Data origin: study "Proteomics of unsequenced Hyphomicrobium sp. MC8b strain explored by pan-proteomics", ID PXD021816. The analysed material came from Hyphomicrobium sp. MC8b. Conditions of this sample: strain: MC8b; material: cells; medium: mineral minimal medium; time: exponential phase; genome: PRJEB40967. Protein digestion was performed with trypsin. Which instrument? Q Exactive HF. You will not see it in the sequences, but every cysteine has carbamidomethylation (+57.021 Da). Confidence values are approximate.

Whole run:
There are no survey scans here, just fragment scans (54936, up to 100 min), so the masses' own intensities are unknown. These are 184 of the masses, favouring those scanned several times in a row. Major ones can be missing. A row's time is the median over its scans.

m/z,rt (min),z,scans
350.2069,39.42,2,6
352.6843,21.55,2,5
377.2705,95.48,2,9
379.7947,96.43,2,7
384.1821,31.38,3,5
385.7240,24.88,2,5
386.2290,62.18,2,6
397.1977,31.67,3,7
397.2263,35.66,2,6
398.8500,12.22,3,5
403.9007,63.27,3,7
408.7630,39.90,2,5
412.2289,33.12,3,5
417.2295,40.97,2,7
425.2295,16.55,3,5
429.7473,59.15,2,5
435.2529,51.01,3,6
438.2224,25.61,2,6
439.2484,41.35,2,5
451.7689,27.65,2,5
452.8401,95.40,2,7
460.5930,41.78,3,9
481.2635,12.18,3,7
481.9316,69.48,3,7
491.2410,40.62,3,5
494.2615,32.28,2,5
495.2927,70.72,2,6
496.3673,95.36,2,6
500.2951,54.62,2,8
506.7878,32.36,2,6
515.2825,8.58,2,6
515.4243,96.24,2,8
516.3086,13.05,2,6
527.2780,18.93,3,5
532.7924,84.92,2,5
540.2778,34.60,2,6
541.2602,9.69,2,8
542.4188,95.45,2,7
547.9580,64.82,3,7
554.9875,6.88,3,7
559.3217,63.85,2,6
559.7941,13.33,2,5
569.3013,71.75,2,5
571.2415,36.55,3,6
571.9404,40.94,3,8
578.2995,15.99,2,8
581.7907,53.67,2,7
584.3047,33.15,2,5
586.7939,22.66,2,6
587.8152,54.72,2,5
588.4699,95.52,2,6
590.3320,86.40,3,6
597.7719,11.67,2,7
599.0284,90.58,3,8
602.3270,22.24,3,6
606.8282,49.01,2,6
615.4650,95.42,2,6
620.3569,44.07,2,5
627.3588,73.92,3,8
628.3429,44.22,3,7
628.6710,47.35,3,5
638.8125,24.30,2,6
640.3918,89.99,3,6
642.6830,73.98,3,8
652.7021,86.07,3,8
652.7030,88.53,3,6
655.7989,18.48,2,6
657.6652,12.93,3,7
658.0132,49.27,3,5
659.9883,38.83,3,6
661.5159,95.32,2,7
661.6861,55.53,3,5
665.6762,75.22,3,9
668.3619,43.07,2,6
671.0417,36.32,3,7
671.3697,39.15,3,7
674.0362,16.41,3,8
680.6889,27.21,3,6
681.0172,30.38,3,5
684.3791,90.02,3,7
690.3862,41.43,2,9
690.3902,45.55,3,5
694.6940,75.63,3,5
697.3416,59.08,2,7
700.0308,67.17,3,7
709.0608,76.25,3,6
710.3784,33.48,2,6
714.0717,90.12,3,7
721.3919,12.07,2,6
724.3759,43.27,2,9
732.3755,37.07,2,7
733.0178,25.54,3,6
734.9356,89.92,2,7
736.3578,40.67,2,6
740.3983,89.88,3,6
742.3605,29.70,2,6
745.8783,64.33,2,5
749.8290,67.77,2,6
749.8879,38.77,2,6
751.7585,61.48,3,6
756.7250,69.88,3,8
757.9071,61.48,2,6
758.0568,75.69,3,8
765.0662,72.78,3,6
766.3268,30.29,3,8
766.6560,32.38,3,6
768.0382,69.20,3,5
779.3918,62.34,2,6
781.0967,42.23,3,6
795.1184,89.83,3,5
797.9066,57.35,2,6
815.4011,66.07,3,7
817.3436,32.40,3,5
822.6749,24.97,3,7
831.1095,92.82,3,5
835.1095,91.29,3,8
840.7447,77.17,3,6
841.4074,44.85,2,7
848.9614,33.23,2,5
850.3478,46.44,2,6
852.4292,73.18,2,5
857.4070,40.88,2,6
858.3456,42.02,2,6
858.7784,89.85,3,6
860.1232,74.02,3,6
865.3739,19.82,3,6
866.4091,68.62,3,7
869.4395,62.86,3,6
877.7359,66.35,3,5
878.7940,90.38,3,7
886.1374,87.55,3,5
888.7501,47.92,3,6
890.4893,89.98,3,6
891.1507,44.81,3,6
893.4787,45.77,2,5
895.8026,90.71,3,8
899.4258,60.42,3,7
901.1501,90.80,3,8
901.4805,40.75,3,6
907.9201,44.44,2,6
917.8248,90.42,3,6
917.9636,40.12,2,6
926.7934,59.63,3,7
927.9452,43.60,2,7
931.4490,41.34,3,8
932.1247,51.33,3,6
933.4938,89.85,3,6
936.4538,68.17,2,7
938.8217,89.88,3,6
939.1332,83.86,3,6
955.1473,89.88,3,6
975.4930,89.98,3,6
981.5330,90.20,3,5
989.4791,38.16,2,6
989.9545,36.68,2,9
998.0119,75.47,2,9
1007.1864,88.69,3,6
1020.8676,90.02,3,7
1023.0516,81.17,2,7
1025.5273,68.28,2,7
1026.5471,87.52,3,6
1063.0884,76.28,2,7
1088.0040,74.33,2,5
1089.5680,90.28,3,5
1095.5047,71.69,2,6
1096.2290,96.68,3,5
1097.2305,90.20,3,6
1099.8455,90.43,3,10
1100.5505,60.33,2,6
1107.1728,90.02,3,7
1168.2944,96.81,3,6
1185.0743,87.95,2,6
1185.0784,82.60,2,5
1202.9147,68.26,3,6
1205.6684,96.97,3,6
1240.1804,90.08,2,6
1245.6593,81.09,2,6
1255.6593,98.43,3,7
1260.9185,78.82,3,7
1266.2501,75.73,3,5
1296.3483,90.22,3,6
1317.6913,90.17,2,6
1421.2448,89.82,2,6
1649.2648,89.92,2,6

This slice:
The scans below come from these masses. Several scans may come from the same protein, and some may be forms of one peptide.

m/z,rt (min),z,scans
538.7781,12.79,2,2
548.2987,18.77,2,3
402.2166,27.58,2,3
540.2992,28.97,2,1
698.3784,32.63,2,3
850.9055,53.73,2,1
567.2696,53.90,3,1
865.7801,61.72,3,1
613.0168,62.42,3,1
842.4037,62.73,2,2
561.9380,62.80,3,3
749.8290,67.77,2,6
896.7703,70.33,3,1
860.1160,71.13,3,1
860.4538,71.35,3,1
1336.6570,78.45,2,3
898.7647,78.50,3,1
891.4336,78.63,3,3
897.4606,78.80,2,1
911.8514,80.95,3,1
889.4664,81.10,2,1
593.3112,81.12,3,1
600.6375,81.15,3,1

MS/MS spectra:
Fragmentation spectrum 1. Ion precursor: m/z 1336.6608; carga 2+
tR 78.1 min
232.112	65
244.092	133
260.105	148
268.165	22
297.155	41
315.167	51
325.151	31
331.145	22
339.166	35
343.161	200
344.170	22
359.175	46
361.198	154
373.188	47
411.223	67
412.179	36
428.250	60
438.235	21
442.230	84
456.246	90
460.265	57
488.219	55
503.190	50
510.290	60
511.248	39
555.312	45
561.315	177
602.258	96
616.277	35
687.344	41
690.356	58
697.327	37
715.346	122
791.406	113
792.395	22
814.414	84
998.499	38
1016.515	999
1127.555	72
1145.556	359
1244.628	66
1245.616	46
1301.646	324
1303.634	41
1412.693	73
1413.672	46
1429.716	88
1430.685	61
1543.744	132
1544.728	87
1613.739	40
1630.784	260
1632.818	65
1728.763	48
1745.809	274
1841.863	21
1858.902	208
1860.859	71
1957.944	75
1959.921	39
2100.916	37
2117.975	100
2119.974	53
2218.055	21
Peak assignments: 1016.515 y8, 1145.556 y9, 1301.646 y11, 1745.809 y15, 1630.784 y14, 1858.902 y16, 343.161 internal-DGAV, 561.315 y4, 361.198 y2, 260.105 internal-VC, 244.092 internal-DGA, 1543.744 y13, 715.346 b7, 791.406 y6, 2117.975 y18, 456.246 b5, 1429.716 y12, 814.414 b8, 1957.944 y17, 1412.693 y12-NH3, 1127.555 y9-H2O, 1244.628 y10, 232.112 internal-VC-CO, 428.250 a5, 690.356 y5, 460.265 y3, 488.219 internal-CVLD, 373.188 internal-CVL, 359.175 internal-VCV, 555.312 b6, 1613.739 y14-NH3, 998.499 y8-H2O, 697.327 b7-H2O, 344.170 y2-NH3, 331.145 internal-AVC, 438.235 b5-H2O, 1841.863 y16-NH3
Call: VLDGAVCVLDSNQGVEPQTETVWR
Confidence in the match: probable, 90%
Not ruled out: none
Source protein: Elongation factor G (fusA, N0B7G1, Hyphomicrobium denitrificans)

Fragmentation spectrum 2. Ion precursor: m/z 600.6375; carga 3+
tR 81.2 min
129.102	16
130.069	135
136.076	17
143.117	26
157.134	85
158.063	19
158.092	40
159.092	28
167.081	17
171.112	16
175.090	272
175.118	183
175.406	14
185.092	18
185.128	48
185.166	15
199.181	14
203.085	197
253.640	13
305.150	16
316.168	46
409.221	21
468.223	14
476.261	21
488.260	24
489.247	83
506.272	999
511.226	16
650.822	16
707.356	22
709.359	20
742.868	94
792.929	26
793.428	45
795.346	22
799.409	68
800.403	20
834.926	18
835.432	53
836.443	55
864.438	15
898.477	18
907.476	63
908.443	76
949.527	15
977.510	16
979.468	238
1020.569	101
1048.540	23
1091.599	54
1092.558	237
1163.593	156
Peak assignments: 506.272 y4, 175.090 a2, 203.085 b2, 175.118 y1, 742.868 y13^2, 157.134 internal-AI-CO, 489.247 y4-NH3, 799.409 y14^2, 185.128 internal-AI, 316.168 b3, 158.092 y1-NH3, 488.260 y4-H2O, 707.356 y12^2, 409.221 y3, 898.477 b9-NH3, 185.092 internal-PS, 834.926 y15^2, 167.081 internal-PS-H2O, 650.822 y11^2, 253.640 y4^2
Call: MAIALNTLSLEDPSFR with a sodium ion in place of a proton (+21.982 Da); the site is not settled
Confidence in the match: probable, 90%
Not ruled out: none
Source protein: Elongation factor G (fusA, N0B7G1, Hyphomicrobium denitrificans)

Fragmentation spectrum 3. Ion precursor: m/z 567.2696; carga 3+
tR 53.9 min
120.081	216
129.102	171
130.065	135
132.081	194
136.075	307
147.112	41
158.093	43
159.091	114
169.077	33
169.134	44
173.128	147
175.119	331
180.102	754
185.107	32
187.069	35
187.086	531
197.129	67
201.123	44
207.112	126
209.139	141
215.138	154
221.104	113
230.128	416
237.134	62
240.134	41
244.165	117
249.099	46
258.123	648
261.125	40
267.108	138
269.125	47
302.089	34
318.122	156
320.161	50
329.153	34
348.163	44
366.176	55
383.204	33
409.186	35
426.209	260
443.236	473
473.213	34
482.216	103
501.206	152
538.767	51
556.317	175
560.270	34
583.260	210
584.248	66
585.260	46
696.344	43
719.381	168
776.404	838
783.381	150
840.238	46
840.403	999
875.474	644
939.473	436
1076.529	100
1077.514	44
Peak assignments: 840.403 y7, 939.473 y8, 175.119 y1, 120.081 imm. F, 583.260 y4, 318.122 y2-NH3, 501.206 internal-SFEH, 783.381 y6, 482.216 y3, 1076.529 y9, 197.129 b2-CH4SO, 366.176 internal-EHV, 538.767 y9^2, 320.161 a3, 348.163 b3, 696.344 y5, 158.093 y1-NH3, 261.125 b2, 560.270 b5-CH4SO
Call: IM(+15.99)SFEHVGSITFCR
Confidence in the match: confident, 99%
Not ruled out: none
Source protein: Elongation factor G (fusA, N0B7G1, Hyphomicrobium denitrificans)

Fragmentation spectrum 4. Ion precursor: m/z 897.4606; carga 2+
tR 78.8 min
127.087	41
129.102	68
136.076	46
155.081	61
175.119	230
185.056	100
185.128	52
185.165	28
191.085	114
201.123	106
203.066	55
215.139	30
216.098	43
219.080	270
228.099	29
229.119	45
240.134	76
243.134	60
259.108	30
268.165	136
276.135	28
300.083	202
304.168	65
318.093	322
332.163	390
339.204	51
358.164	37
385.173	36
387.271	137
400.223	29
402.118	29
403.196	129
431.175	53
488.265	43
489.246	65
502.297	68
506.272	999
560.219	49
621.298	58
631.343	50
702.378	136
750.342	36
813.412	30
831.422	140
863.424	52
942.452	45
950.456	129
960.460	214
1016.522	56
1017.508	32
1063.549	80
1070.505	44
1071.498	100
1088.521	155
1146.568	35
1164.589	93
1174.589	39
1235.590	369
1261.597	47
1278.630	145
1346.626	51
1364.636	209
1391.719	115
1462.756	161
Peak assignments: 506.272 y4, 332.163 b3, 219.080 b2, 175.119 y1, 1462.756 y13, 1278.630 y11, 268.165 b3-CH4SO, 403.196 b4, 950.456 y8, 1391.719 y12, 191.085 a2, 201.123 internal-LS, 1164.589 y10, 1063.549 y9, 304.168 a3, 489.246 y4-NH3, 155.081 b2-CH4SO, 243.134 internal-LE, 621.298 y5, 185.128 internal-AI, 863.424 y7, 339.204 b4-CH4SO, 1261.597 y11-NH3, 488.265 y4-H2O, 216.098 internal-NT, 750.342 y6, 1146.568 y10-H2O, 215.139 internal-TL
Call: M(+15.99)AIALNTLSLEDPSFR
Confidence in the match: confident, 99%
Not ruled out: none
Source protein: Elongation factor G (fusA, N0B7G1, Hyphomicrobium denitrificans)

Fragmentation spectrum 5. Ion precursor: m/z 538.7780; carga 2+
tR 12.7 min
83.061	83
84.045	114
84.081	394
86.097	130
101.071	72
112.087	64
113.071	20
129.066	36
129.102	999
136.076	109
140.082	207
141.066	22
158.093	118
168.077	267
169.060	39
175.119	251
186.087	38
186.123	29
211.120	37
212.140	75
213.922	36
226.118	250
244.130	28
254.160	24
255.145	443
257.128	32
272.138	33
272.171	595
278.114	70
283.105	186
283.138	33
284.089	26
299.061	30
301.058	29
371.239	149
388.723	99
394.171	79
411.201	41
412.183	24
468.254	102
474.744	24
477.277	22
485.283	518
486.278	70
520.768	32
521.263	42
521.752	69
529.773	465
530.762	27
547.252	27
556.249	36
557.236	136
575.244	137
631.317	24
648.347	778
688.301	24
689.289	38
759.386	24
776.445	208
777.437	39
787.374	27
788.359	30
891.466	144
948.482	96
Peak assignments: 648.347 y5, 272.171 y2, 485.283 y4, 529.773 prec-H2O^2, 255.145 y2-NH3, 84.081 imm. K-NH3, 168.077 b2-H2O, 175.119 y1, 776.445 y6, 283.105 b3-H2O, 371.239 y3, 891.466 y7, 575.244 b5-NH3, 158.093 a2, 84.045 imm. Q-NH3, 136.076 imm. Y, 468.254 y4-NH3, 388.723 y6^2, 948.482 y8, 101.071 a1, 278.114 internal-YN, 112.087 imm. R-NH3, 411.201 b4-H2O, 169.060 b2-NH3, 689.289 b6-NH3, 186.087 b2, 788.359 b7-NH3, 244.130 internal-DK, 787.374 b7-H2O, 284.089 b3-NH3, 631.317 y5-NH3, 688.301 b6-H2O, 474.744 y8^2, 412.183 b4-NH3, 254.160 y2-H2O
Call: QGDKYNVPR
Confidence in the match: confident, 99%
Not ruled out: none
Source protein: Elongation factor G (fusA, N0B7G1, Hyphomicrobium denitrificans)

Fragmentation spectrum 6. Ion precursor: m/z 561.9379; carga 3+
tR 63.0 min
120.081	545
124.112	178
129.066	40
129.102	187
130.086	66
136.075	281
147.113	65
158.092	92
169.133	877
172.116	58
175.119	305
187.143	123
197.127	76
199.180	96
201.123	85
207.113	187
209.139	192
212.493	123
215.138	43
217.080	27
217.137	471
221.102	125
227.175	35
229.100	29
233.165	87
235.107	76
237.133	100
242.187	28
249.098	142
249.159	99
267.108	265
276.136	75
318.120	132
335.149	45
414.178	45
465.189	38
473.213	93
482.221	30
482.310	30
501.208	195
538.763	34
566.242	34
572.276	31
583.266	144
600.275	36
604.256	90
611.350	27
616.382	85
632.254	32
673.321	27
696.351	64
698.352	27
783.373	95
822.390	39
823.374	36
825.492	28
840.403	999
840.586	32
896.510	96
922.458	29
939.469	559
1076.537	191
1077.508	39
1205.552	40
Compared with scan 3, this peptide measures about 16.00 Da lighter. Recurring here: that scan's y3, y4, y5, y6, y7, y8, y9 and y9^2.
Peak assignments: 840.403 y7, 939.469 y8, 120.081 imm. F, 217.137 a2, 175.119 y1, 267.108 internal-EH, 501.208 internal-SFEH, 209.139 internal-HV-CO, 1076.537 y9, 207.113 internal-SF-CO, 583.266 y4, 249.098 internal-EH-H2O, 318.120 y2-NH3, 187.143 internal-IT-CO, 237.133 internal-HV, 783.373 y6, 158.092 y1-NH3, 201.123 internal-SI, 235.107 internal-SF, 197.127 internal-IT-H2O, 696.351 y5, 414.178 internal-FEH, 335.149 y2, 215.138 internal-IT, 822.390 y7-H2O, 465.189 y3-NH3, 823.374 y7-NH3, 566.242 y4-NH3, 538.763 y9^2, 482.221 y3
Call: IMSFEHVGSITFCR
Confidence in the match: confident, 99%
Not ruled out: none
Source protein: Elongation factor G (fusA, N0B7G1, Hyphomicrobium denitrificans)

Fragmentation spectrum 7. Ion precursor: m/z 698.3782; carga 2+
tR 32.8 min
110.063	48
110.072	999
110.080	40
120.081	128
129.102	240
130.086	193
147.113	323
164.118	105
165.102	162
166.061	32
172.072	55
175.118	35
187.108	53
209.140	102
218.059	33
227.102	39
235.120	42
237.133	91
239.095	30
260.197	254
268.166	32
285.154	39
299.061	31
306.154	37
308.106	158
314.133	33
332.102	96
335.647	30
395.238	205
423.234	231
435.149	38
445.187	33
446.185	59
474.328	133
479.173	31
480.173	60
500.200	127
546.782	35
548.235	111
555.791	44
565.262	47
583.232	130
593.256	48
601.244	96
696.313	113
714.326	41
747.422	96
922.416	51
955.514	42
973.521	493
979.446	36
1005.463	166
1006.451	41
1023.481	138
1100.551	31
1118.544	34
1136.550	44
Peak assignments: 110.072 imm. H, 973.521 y9, 147.113 y1, 260.197 y2, 129.102 y1-H2O, 423.234 b4, 395.238 a4, 130.086 y1-NH3, 1005.463 b10-H2O, 1023.481 b10, 474.328 y4, 500.200 internal-PESGE, 209.140 internal-VH-CO, 601.244 internal-PESGET, 747.422 y7, 237.133 internal-VH, 187.108 b2, 922.416 b9, 555.791 y10^2, 1136.550 b11, 235.120 internal-HP, 955.514 y9-H2O, 227.102 internal-PE, 546.782 y10-H2O^2, 1118.544 b11-H2O, 314.133 internal-PES, 268.166 b3-H2O
Call: VSVHPESGETILK
Confidence in the match: confident, 99%
Not ruled out: none
Source protein: Elongation factor G (fusA, N0B7G1, Hyphomicrobium denitrificans)

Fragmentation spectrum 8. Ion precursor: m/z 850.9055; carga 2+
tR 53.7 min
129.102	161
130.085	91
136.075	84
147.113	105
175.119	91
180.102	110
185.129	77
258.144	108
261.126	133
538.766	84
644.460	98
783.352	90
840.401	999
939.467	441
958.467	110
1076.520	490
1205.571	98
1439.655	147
Peak assignments: 840.401 y7, 1076.520 y9, 939.467 y8, 1439.655 y12, 261.126 b2, 258.144 internal-GSI, 1205.571 y10, 175.119 y1, 538.766 y9^2
Call: IM(+15.99)SFEHVGSITFCR via the M+1 peak
Confidence in the match: probable, 90%
Not ruled out: none
Source protein: Elongation factor G (fusA, N0B7G1, Hyphomicrobium denitrificans)

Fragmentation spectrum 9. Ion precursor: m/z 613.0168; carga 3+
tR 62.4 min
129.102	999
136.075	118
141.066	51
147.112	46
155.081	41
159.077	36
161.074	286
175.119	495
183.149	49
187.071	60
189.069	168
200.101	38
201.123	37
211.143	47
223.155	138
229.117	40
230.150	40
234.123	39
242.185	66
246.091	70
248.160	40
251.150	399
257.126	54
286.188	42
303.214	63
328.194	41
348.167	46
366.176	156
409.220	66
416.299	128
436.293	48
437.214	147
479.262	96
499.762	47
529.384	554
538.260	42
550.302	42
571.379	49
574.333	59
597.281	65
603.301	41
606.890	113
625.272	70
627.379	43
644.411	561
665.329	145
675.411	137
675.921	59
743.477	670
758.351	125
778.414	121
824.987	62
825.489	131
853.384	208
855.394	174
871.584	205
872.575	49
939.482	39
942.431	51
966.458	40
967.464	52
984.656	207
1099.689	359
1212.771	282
Peak assignments: 743.477 y6, 644.411 y5, 529.384 y4, 175.119 y1, 251.150 internal-LH, 1099.689 y9, 161.074 a2, 1212.771 y10, 853.384 b8, 984.656 y8, 871.584 y7, 189.069 b2, 366.176 internal-HLD, 437.214 internal-GELH, 223.155 internal-LH-CO, 675.411 y11^2, 416.299 y3, 606.890 y10^2, 479.262 internal-LHLD, 625.272 b6, 246.091 b3, 242.185 internal-IK, 597.281 a6, 303.214 y2, 824.987 y14^2, 187.071 internal-GE, 436.293 y7^2, 627.379 y5-NH3, 286.188 y2-NH3, 229.117 internal-LD, 966.458 b9, 201.123 internal-LD-CO, 159.077 internal-GE-CO
Call: GMGELHLDIKVDILKR
Confidence in the match: confident, 99%
Not ruled out: none
Source protein: Elongation factor G (fusA, N0B7G1, Hyphomicrobium denitrificans)

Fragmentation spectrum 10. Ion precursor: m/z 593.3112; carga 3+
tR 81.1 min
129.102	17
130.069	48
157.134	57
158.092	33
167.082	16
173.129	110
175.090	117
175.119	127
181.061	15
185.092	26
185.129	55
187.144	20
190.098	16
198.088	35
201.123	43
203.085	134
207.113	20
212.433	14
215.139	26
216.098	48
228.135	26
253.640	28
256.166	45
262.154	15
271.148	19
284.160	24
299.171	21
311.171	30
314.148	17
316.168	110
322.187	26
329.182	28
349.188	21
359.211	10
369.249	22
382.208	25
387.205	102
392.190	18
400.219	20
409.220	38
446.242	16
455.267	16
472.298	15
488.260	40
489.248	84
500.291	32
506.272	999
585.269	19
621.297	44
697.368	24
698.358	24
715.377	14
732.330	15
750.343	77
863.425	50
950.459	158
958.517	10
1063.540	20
Against scan 4, this peptide measures about 15.99 Da lighter. Recurring here: scan 4's y1, y4, y5, y6, y7, y8 and y9. Shifted by that mass: scan 4's b2 to 203.085, b3 to 316.168, b4 to 387.205.
Peak assignments: 506.272 y4, 950.459 y8, 203.085 b2, 175.119 y1, 175.090 a2, 316.168 b3, 173.129 internal-LS-CO, 387.205 b4, 489.248 y4-NH3, 750.343 y6, 157.134 internal-AI-CO, 185.129 internal-AI, 863.425 y7, 216.098 internal-NT, 256.166 internal-AIA, 621.297 y5, 201.123 internal-LS, 488.260 y4-H2O, 409.220 y3, 198.088 internal-NT-H2O, 158.092 y1-NH3, 500.291 b5, 311.171 internal-LNT-H2O, 253.640 y4^2, 329.182 internal-LNT, 322.187 y2, 215.139 internal-TL, 185.092 internal-PS, 228.135 internal-LN, 697.368 b7-H2O, 698.358 b7-NH3, 369.249 internal-AIAL, 299.171 internal-ALN, 400.219 internal-ALNT, 1063.540 y9, 187.144 internal-TL-CO, 392.190 y3-NH3, 167.082 internal-PS-H2O, 732.330 y6-H2O, 472.298 a5, 715.377 b7, 359.211 a4
Call: MAIALNTLSLEDPSFR
Confidence in the match: confident, 99%
Not ruled out: none
Source protein: Elongation factor G (fusA, N0B7G1, Hyphomicrobium denitrificans)

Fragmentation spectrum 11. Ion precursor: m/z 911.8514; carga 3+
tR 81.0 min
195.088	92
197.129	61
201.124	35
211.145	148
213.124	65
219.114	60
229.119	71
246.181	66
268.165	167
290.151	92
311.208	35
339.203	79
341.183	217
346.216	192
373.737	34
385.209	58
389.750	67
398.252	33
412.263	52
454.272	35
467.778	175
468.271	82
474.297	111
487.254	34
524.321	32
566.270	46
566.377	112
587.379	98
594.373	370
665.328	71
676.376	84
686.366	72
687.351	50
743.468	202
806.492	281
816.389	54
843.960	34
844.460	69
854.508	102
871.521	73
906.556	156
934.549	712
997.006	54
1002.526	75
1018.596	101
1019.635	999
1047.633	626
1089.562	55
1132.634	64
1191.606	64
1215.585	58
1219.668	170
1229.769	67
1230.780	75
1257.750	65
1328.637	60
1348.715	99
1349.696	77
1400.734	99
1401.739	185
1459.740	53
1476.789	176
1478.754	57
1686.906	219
Peak assignments: 594.373 b6, 1686.906 y16, 743.468 y7, 346.216 b7^2, 1401.739 y13-H2O, 1476.789 y14, 1219.668 y11, 268.165 internal-PIG, 566.377 a6, 854.508 y8-NH3, 1018.596 y9, 1348.715 y12, 587.379 y5, 339.203 internal-PIGA, 871.521 y8, 844.460 y16^2 iso1, 1132.634 y10, 1459.740 y14-NH3, 843.960 y16^2, 398.252 b4
Call: LGARPVPLQ(+0.98)IPIGAESNFQGVVDLIK via the M+1 peak
Confidence in the match: likely, 65%
Not ruled out: LGARPVPLQIPIGAESNFQGVVDLIK via the M+2 peak, unlikely, 25%
Deamidation and a 13C precursor both add about 1 Da.
Source protein: Elongation factor G (fusA, N0B7G1, Hyphomicrobium denitrificans)

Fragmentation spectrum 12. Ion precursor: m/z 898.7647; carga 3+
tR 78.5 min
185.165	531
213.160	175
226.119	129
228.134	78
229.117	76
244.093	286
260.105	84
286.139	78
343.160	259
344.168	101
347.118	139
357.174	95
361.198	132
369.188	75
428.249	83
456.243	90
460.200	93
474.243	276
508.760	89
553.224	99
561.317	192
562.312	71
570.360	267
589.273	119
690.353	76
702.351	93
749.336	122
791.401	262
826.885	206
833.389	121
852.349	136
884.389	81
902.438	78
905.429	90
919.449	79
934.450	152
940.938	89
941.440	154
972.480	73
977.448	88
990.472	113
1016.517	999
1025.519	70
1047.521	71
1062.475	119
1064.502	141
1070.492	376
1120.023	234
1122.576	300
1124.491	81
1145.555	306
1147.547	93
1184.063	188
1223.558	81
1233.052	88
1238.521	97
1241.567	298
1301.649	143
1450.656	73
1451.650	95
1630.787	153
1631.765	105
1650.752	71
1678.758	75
Against scan 1, the neutral mass is about 21.97 Da heavier. Recurring here: scan 1's y2, y4, y5, y6, y8, y9, y11 and y14.
Peak assignments: 1016.517 y8, 185.165 a2, 1070.492 y18^2, 1145.555 y9, 1241.567 y22^2, 244.093 internal-DGA, 791.401 y6, 343.160 internal-DGAV, 1120.023 y19^2, 561.317 y4, 1184.063 y21^2, 213.160 b2, 941.440 y16^2 iso1, 1630.787 y14, 1301.649 y11, 1064.502 b10, 361.198 y2, 226.119 internal-PQ, 990.472 y17^2, 344.168 y2-NH3, 357.174 internal-LDGA, 1451.650 b14 iso1, 460.200 internal-QTET, 456.243 b5, 508.760 y8^2, 940.938 y16^2, 1233.052 y22-NH3^2, 260.105 internal-VC, 428.249 a5, 884.389 y15^2, 919.449 y7, 228.134 internal-GAV, 902.438 y7-NH3, 286.139 internal-LDG, 229.117 internal-LD, 690.353 y5, 1678.758 b16, 1450.656 b14
Call: VLDGAVCVLDSNQGVEPQTETVWR, carrying a sodium ion in place of a proton (+21.982 Da) at an undetermined site
Confidence in the match: probable, 90%
Not ruled out: none
Source protein: Elongation factor G (fusA, N0B7G1, Hyphomicrobium denitrificans)

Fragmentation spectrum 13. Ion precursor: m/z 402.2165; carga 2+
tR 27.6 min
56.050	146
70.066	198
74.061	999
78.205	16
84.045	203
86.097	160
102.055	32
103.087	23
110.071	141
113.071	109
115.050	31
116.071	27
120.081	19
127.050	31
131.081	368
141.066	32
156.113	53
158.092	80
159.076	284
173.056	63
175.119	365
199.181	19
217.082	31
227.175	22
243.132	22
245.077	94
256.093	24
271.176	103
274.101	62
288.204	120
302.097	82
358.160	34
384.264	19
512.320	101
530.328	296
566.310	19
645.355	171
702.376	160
Peak assignments: 74.061 a1, 131.081 a2, 175.119 y1, 530.328 y4, 159.076 b2, 84.045 imm. E-H2O, 645.355 y5, 86.097 imm. L/I, 702.376 y6, 288.204 y2, 271.176 y2-NH3, 512.320 y4-H2O, 245.077 internal-DE, 302.097 internal-GDE, 158.092 y1-NH3, 173.056 internal-GD, 274.101 b3, 358.160 internal-DEL, 102.055 imm. E, 141.066 b2-H2O, 217.082 internal-DE-CO, 256.093 b3-H2O, 243.132 internal-EL, 227.175 internal-LL, 199.181 internal-LL-CO, 384.264 y3-NH3
Call: TGDELLR
Confidence in the match: confident, 99%
Not ruled out: none
Source protein: Elongation factor G (fusA, N0B7G1, Hyphomicrobium denitrificans)

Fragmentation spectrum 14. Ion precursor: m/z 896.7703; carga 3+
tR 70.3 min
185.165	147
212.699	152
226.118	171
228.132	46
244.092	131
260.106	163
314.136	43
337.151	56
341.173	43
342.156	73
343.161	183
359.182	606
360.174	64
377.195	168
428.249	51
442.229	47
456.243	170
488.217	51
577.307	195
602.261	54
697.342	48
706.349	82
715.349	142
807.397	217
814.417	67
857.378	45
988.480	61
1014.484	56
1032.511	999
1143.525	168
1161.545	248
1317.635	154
Peak assignments: 1032.511 y8, 359.182 y2-H2O, 1161.545 y9, 807.397 y6, 577.307 y4, 343.161 internal-DGAV, 226.118 internal-PQ, 456.243 b5, 1143.525 y9-H2O, 377.195 y2, 260.106 internal-VC, 1317.635 y11, 185.165 a2, 715.349 b7, 244.092 internal-DGA, 706.349 y5, 814.417 b8, 1014.484 y8-H2O, 428.249 a5, 488.217 internal-CVLD, 697.342 b7-H2O, 228.132 internal-GAV
Call: VLDGAVCVLDSNQGVEPQTETVW(+15.99)R
Confidence in the match: possible, 40%
Not ruled out: none
Source protein: Elongation factor G (fusA, N0B7G1, Hyphomicrobium denitrificans), if the peptide is right

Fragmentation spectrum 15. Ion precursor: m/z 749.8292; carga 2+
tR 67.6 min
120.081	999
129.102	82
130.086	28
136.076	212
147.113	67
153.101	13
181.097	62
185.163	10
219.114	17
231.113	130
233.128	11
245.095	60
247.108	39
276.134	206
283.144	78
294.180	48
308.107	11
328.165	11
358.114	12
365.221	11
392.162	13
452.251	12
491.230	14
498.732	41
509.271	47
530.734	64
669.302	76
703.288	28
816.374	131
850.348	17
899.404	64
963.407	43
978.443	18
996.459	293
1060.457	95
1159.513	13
Peak assignments: 120.081 imm. F, 996.459 y9-CH4SO, 136.076 imm. Y, 276.134 b3, 816.374 y7, 1060.457 y9, 129.102 y1-H2O, 669.302 y6, 147.113 y1, 530.734 y9^2, 899.404 y8-CH4SO, 245.095 internal-PM(+15.99), 294.180 y2, 509.271 y5, 963.407 y8, 498.732 y9-CH4SO^2, 130.086 y1-NH3, 219.114 internal-AF, 392.162 internal-PM(+15.99)F, 452.251 y4, 308.107 internal-FC, 365.221 y3
Call: GAFYPM(+15.99)FCGSAFK
Confidence in the match: confident, 99%
Not ruled out: none
Source protein: Elongation factor G (fusA, N0B7G1, Hyphomicrobium denitrificans)

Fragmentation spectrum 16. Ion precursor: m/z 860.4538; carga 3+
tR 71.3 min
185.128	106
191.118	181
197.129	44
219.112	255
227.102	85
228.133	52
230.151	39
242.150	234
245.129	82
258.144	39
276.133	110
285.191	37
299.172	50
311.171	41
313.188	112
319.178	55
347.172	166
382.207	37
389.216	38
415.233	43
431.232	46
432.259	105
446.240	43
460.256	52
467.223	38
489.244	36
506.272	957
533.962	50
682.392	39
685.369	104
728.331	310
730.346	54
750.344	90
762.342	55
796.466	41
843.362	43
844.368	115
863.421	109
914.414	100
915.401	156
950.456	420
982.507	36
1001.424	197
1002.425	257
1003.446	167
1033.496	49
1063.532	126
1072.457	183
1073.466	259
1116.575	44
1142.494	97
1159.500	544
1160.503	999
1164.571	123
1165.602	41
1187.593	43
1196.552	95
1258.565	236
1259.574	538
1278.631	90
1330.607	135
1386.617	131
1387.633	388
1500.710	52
Peak assignments: 506.272 y4, 950.456 y8, 1063.532 y9, 1164.571 y10, 863.421 y7, 1278.631 y11, 750.344 y6, 245.129 y4-NH3^2, 299.172 internal-ALN, 1116.575 b10, 1187.593 b11, 230.151 b2, 467.223 y8-NH3^2, 489.244 y4-NH3
Call: TKADQEKMAIALNTLSLEDPSFR via the M+1 peak
Confidence in the match: probable, 90%
Not ruled out: none
Source protein: Elongation factor G (fusA, N0B7G1, Hyphomicrobium denitrificans)

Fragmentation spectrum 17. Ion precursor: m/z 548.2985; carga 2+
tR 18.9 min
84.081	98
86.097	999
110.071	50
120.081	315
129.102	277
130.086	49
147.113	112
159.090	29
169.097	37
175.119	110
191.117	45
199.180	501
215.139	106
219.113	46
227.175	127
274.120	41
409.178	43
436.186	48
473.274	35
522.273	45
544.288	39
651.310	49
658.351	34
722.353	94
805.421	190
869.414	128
Peak assignments: 86.097 imm. L/I, 199.180 a2, 120.081 imm. F, 129.102 y1-H2O, 805.421 y7-CH4SO, 869.414 y7, 227.175 b2, 147.113 y1, 84.081 imm. K-NH3, 722.353 y6, 651.310 y5, 130.086 y1-NH3, 219.113 internal-FA, 191.117 internal-FA-CO, 409.178 y3, 473.274 y4-CH4SO, 658.351 y6-CH4SO
Call: IIFANKM(+15.99)DK
Confidence in the match: confident, 98%
Not ruled out: none
Source protein: Elongation factor G (fusA, N0B7G1, Hyphomicrobium denitrificans)

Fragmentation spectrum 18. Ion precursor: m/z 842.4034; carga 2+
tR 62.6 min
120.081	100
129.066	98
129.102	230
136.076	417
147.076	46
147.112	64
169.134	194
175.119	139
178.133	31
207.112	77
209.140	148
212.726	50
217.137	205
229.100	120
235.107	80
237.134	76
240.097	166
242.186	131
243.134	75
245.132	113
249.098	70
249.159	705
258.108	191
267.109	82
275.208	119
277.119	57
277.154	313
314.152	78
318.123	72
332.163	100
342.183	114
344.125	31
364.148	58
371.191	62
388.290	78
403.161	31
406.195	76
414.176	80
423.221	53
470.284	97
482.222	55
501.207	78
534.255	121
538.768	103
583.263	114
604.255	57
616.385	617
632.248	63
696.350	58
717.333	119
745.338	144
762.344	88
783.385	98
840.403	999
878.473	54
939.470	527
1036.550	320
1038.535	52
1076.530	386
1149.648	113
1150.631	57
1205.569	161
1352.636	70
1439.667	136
Same neutral mass as scan 6, at another charge and at about the same time. Shared peaks include that scan's y3, y4, y5, y6, y7, y8, y9 and y9^2.
Peak assignments: 840.403 y7, 939.470 y8, 1076.530 y9, 217.137 a2, 1205.569 y10, 745.338 b6, 175.119 y1, 1439.667 y12, 583.263 y4, 245.132 b2, 538.768 y9^2, 120.081 imm. F, 332.163 b3, 783.385 y6, 414.176 internal-FEH, 314.152 b3-H2O, 501.207 internal-SFEH, 318.123 y2-NH3, 1352.636 y11, 696.350 y5, 364.148 internal-SFE, 482.222 y3
Call: IMSFEHVGSITFCR
Confidence in the match: confident, 99%
Not ruled out: none
Source protein: Elongation factor G (fusA, N0B7G1, Hyphomicrobium denitrificans)

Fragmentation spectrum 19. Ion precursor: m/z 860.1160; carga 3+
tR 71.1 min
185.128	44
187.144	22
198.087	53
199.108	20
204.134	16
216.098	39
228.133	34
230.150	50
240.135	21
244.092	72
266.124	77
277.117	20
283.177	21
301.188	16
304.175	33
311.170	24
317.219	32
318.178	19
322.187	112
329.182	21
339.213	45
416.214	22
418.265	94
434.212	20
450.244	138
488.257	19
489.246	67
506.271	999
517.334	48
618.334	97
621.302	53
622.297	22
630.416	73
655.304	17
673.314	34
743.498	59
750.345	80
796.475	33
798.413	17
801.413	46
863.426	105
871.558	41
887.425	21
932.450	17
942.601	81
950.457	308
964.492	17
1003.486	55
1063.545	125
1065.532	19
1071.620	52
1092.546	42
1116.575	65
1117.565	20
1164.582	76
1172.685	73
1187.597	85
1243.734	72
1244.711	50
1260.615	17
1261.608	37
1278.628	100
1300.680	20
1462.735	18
Compared with scan 10, this peptide measures about 800.41 Da heavier. The peaks in common include that scan's y2, y4, y5, y6, y7, y8 and y9. Shifted by that mass: scan 10's b2 to 1003.486 (b9 here), b3 to 1116.575 (b10 here), b4 to 1187.597 (b11 here), b5 to 1300.680 (b12 here).
Peak assignments: 506.271 y4, 950.457 y8, 1063.545 y9, 322.187 y2, 863.426 y7, 1278.628 y11, 1187.597 b11, 750.345 y6, 1164.582 y10, 244.092 internal-DQ, 489.246 y4-NH3, 1116.575 b10, 1003.486 b9, 621.302 y5, 198.087 internal-NT-H2O, 230.150 b2, 801.413 b7, 185.128 internal-AI, 216.098 internal-NT, 1261.608 y11-NH3, 228.133 internal-LN, 673.314 b6, 304.175 y2-H2O, 311.170 internal-LNT-H2O, 416.214 b4, 283.177 b3-H2O, 329.182 internal-LNT, 1300.680 b12, 488.257 y4-H2O, 1462.735 y13, 1260.615 y11-H2O, 655.304 b6-H2O, 932.450 b8, 301.188 b3
Call: TKADQEKMAIALNTLSLEDPSFR
Confidence in the match: probable, 90%
Not ruled out: none
Source protein: Elongation factor G (fusA, N0B7G1, Hyphomicrobium denitrificans)

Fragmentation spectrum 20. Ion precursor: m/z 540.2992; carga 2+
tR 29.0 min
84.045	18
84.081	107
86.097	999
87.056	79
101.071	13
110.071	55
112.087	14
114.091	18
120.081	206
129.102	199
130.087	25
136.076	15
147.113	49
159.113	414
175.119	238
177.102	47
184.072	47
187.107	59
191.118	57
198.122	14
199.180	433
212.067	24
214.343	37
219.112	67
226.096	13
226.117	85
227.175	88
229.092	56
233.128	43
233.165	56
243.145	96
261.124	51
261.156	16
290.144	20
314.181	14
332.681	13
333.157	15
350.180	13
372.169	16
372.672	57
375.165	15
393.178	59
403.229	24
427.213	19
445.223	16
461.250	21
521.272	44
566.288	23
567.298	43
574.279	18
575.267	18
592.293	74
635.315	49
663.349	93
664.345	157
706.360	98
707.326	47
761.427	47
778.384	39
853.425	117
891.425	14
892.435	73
Relative to scan 17, the neutral mass is about 16.00 Da lighter. Shared peaks include scan 17's b2 and y1. Shifted by that mass: scan 17's y3 to 393.178, y5 to 635.315, y6 to 706.360, y7 to 853.425.
Peak assignments: 86.097 imm. L/I, 199.180 a2, 120.081 imm. F, 129.102 y1-H2O, 853.425 y7, 84.081 imm. K-NH3, 706.360 y6, 243.145 internal-NK, 227.175 b2, 87.056 imm. N, 219.112 internal-FA, 393.178 y3, 191.118 internal-FA-CO, 147.113 y1, 635.315 y5, 521.272 y4, 130.087 y1-NH3, 461.250 internal-FANK, 427.213 y7^2, 445.223 internal-ANKM, 333.157 internal-FAN, 375.165 y3-H2O, 314.181 internal-ANK
Call: IIFANKMDK
Confidence in the match: confident, 99%
Not ruled out: none
Source protein: Elongation factor G (fusA, N0B7G1, Hyphomicrobium denitrificans)

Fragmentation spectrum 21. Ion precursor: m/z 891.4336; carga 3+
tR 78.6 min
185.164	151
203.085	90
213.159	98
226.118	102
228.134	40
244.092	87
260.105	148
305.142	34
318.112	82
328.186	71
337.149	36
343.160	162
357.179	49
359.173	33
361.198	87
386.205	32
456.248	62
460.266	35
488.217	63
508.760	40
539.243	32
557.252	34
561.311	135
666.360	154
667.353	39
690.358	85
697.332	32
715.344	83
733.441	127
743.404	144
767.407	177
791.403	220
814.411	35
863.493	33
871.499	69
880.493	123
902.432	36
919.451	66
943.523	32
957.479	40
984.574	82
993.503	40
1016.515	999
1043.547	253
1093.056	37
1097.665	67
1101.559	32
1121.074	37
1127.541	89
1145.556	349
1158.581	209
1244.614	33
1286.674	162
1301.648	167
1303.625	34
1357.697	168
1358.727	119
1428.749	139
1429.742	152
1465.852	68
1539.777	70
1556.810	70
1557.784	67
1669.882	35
Same neutral mass as scan 1, in a different charge state. The peaks in common include that scan's y3, y4, y5, y6, y8, y9, y10 and y11.
Peak assignments: 1016.515 y8, 1145.556 y9, 791.403 y6, 1301.648 y11, 343.160 internal-DGAV, 185.164 a2, 260.105 internal-VC, 561.311 y4, 226.118 internal-PQ, 213.159 b2, 1127.541 y9-H2O, 361.198 y2, 244.092 internal-DGA, 690.358 y5, 715.344 b7, 328.186 b3, 488.217 internal-CVLD, 456.248 b5, 357.179 internal-LDGA, 228.134 internal-GAV, 508.760 y8^2, 902.432 y7-NH3, 814.411 b8, 460.266 y3, 557.252 internal-PQTET, 359.173 internal-VCV, 1244.614 y10, 697.332 b7-H2O
Call: VLDGAVCVLDSNQGVEPQTETVWR
Confidence in the match: probable, 90%
Not ruled out: none
Source protein: Elongation factor G (fusA, N0B7G1, Hyphomicrobium denitrificans)

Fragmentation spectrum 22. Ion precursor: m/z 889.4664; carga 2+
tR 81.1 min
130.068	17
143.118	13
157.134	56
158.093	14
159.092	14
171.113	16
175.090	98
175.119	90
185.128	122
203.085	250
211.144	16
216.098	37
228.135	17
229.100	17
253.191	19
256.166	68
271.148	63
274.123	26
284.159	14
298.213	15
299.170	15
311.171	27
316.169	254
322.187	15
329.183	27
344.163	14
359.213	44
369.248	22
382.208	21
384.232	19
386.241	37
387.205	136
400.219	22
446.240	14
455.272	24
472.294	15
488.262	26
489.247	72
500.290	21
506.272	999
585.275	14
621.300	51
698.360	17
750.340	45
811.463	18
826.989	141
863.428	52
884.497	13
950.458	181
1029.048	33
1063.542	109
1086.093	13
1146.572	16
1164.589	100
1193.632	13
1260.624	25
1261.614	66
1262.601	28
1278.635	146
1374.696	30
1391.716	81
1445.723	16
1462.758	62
The same neutral mass as scan 10, in a different charge state and at about the same time. Recurring here: that scan's y1, y2, y4, y5, y6, y7, y8 and y9.
Peak assignments: 506.272 y4, 316.169 b3, 203.085 b2, 950.458 y8, 1278.635 y11, 387.205 b4, 185.128 internal-AI, 1063.542 y9, 1164.589 y10, 175.090 a2, 175.119 y1, 1391.716 y12, 489.247 y4-NH3, 256.166 internal-AIA, 1261.614 y11-NH3, 1462.758 y13, 157.134 internal-AI-CO, 863.428 y7, 621.300 y5, 750.340 y6, 359.213 a4, 216.098 internal-NT, 1374.696 y12-NH3, 329.183 internal-LNT, 311.171 internal-LNT-H2O, 488.262 y4-H2O, 1260.624 y11-H2O, 400.219 internal-ALNT, 369.248 internal-AIAL, 500.290 b5, 698.360 b7-NH3, 228.135 internal-LN, 1445.723 y13-NH3, 1146.572 y10-H2O, 322.187 y2, 299.170 internal-ALN, 298.213 internal-IAL, 472.294 a5, 158.093 y1-NH3
Call: MAIALNTLSLEDPSFR
Confidence in the match: probable, 90%
Not ruled out: none
Source protein: Elongation factor G (fusA, N0B7G1, Hyphomicrobium denitrificans)

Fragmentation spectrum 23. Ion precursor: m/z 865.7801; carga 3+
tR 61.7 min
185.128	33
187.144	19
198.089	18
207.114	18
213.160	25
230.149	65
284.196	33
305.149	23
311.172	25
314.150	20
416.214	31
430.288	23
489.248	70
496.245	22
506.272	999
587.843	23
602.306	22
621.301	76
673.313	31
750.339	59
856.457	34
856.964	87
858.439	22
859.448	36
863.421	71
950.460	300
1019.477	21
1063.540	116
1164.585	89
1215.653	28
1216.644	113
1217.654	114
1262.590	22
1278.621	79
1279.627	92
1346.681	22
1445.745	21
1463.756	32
Peak assignments: 506.272 y4, 950.460 y8, 1063.540 y9, 1279.627 y11 iso1, 1164.585 y10, 1278.621 y11, 621.301 y5, 863.421 y7, 489.248 y4-NH3, 230.149 b2, 750.339 y6, 859.448 prec-H2O^3, 185.128 internal-AI, 673.313 b6, 416.214 b4, 602.306 b11^2, 1019.477 b9
Call: TKADQEKM(+15.99)AIALNTLSLEDPSFR via the M+1 peak
Confidence in the match: probable, 95%
Not ruled out: TKADQEKM(+15.99)AIALN(+0.98)TLSLEDPSFR, unlikely, 5%
Deamidation and a 13C precursor both add about 1 Da.
Source protein: Elongation factor G (fusA, N0B7G1, Hyphomicrobium denitrificans)

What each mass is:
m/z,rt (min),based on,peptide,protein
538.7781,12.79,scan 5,QGDKYNVPR,fusA
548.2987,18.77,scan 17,IIFANKM(+15.99)DK,fusA
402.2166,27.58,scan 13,TGDELLR,fusA
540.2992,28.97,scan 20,IIFANKMDK,fusA
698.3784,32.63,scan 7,VSVHPESGETILK,fusA
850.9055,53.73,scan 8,IM(+15.99)SFEHVGSITFCR via the M+1 peak,fusA
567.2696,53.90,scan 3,IM(+15.99)SFEHVGSITFCR,fusA
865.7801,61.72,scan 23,TKADQEKM(+15.99)AIALNTLSLEDPSFR via the M+1 peak,fusA
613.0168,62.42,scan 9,GMGELHLDIKVDILKR,fusA
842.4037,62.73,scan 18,IMSFEHVGSITFCR,fusA
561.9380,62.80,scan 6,IMSFEHVGSITFCR,fusA
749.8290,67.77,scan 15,GAFYPM(+15.99)FCGSAFK,fusA
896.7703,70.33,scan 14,VLDGAVCVLDSNQGVEPQTETVW(+15.99)R (only a guess),"fusA, if the peptide is right"
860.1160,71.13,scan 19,TKADQEKMAIALNTLSLEDPSFR,fusA
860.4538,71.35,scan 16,TKADQEKMAIALNTLSLEDPSFR via the M+1 peak,fusA
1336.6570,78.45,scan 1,VLDGAVCVLDSNQGVEPQTETVWR,fusA
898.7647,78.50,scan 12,VLDGAVCVLDSNQGVEPQTETVWR with a sodium ion in place of a proton (+21.982 Da) (unlocalised),fusA
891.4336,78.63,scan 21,VLDGAVCVLDSNQGVEPQTETVWR,fusA
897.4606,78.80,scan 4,M(+15.99)AIALNTLSLEDPSFR,fusA
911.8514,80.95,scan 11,LGARPVPLQ(+0.98)IPIGAESNFQGVVDLIK via the M+1 peak (uncertain),fusA
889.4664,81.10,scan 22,MAIALNTLSLEDPSFR,fusA
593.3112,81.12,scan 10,MAIALNTLSLEDPSFR,fusA
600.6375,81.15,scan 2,MAIALNTLSLEDPSFR + a sodium ion in place of a proton (+21.982 Da) (site open),fusA

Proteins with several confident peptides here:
- Scans 1, 2, 3, 4, 5, 6, 7, 8, 9, 10, 11, 12, 13, 15, 16, 17, 18, 19, 20, 21, 22 and 23: 11 peptides of Elongation factor G (fusA, N0B7G1, Hyphomicrobium denitrificans). These scans cover residues 103-144, 160-185, 257-269, 300-306, 321-334 and 421-472 of its 696 residues. Scan 14 may belong here too.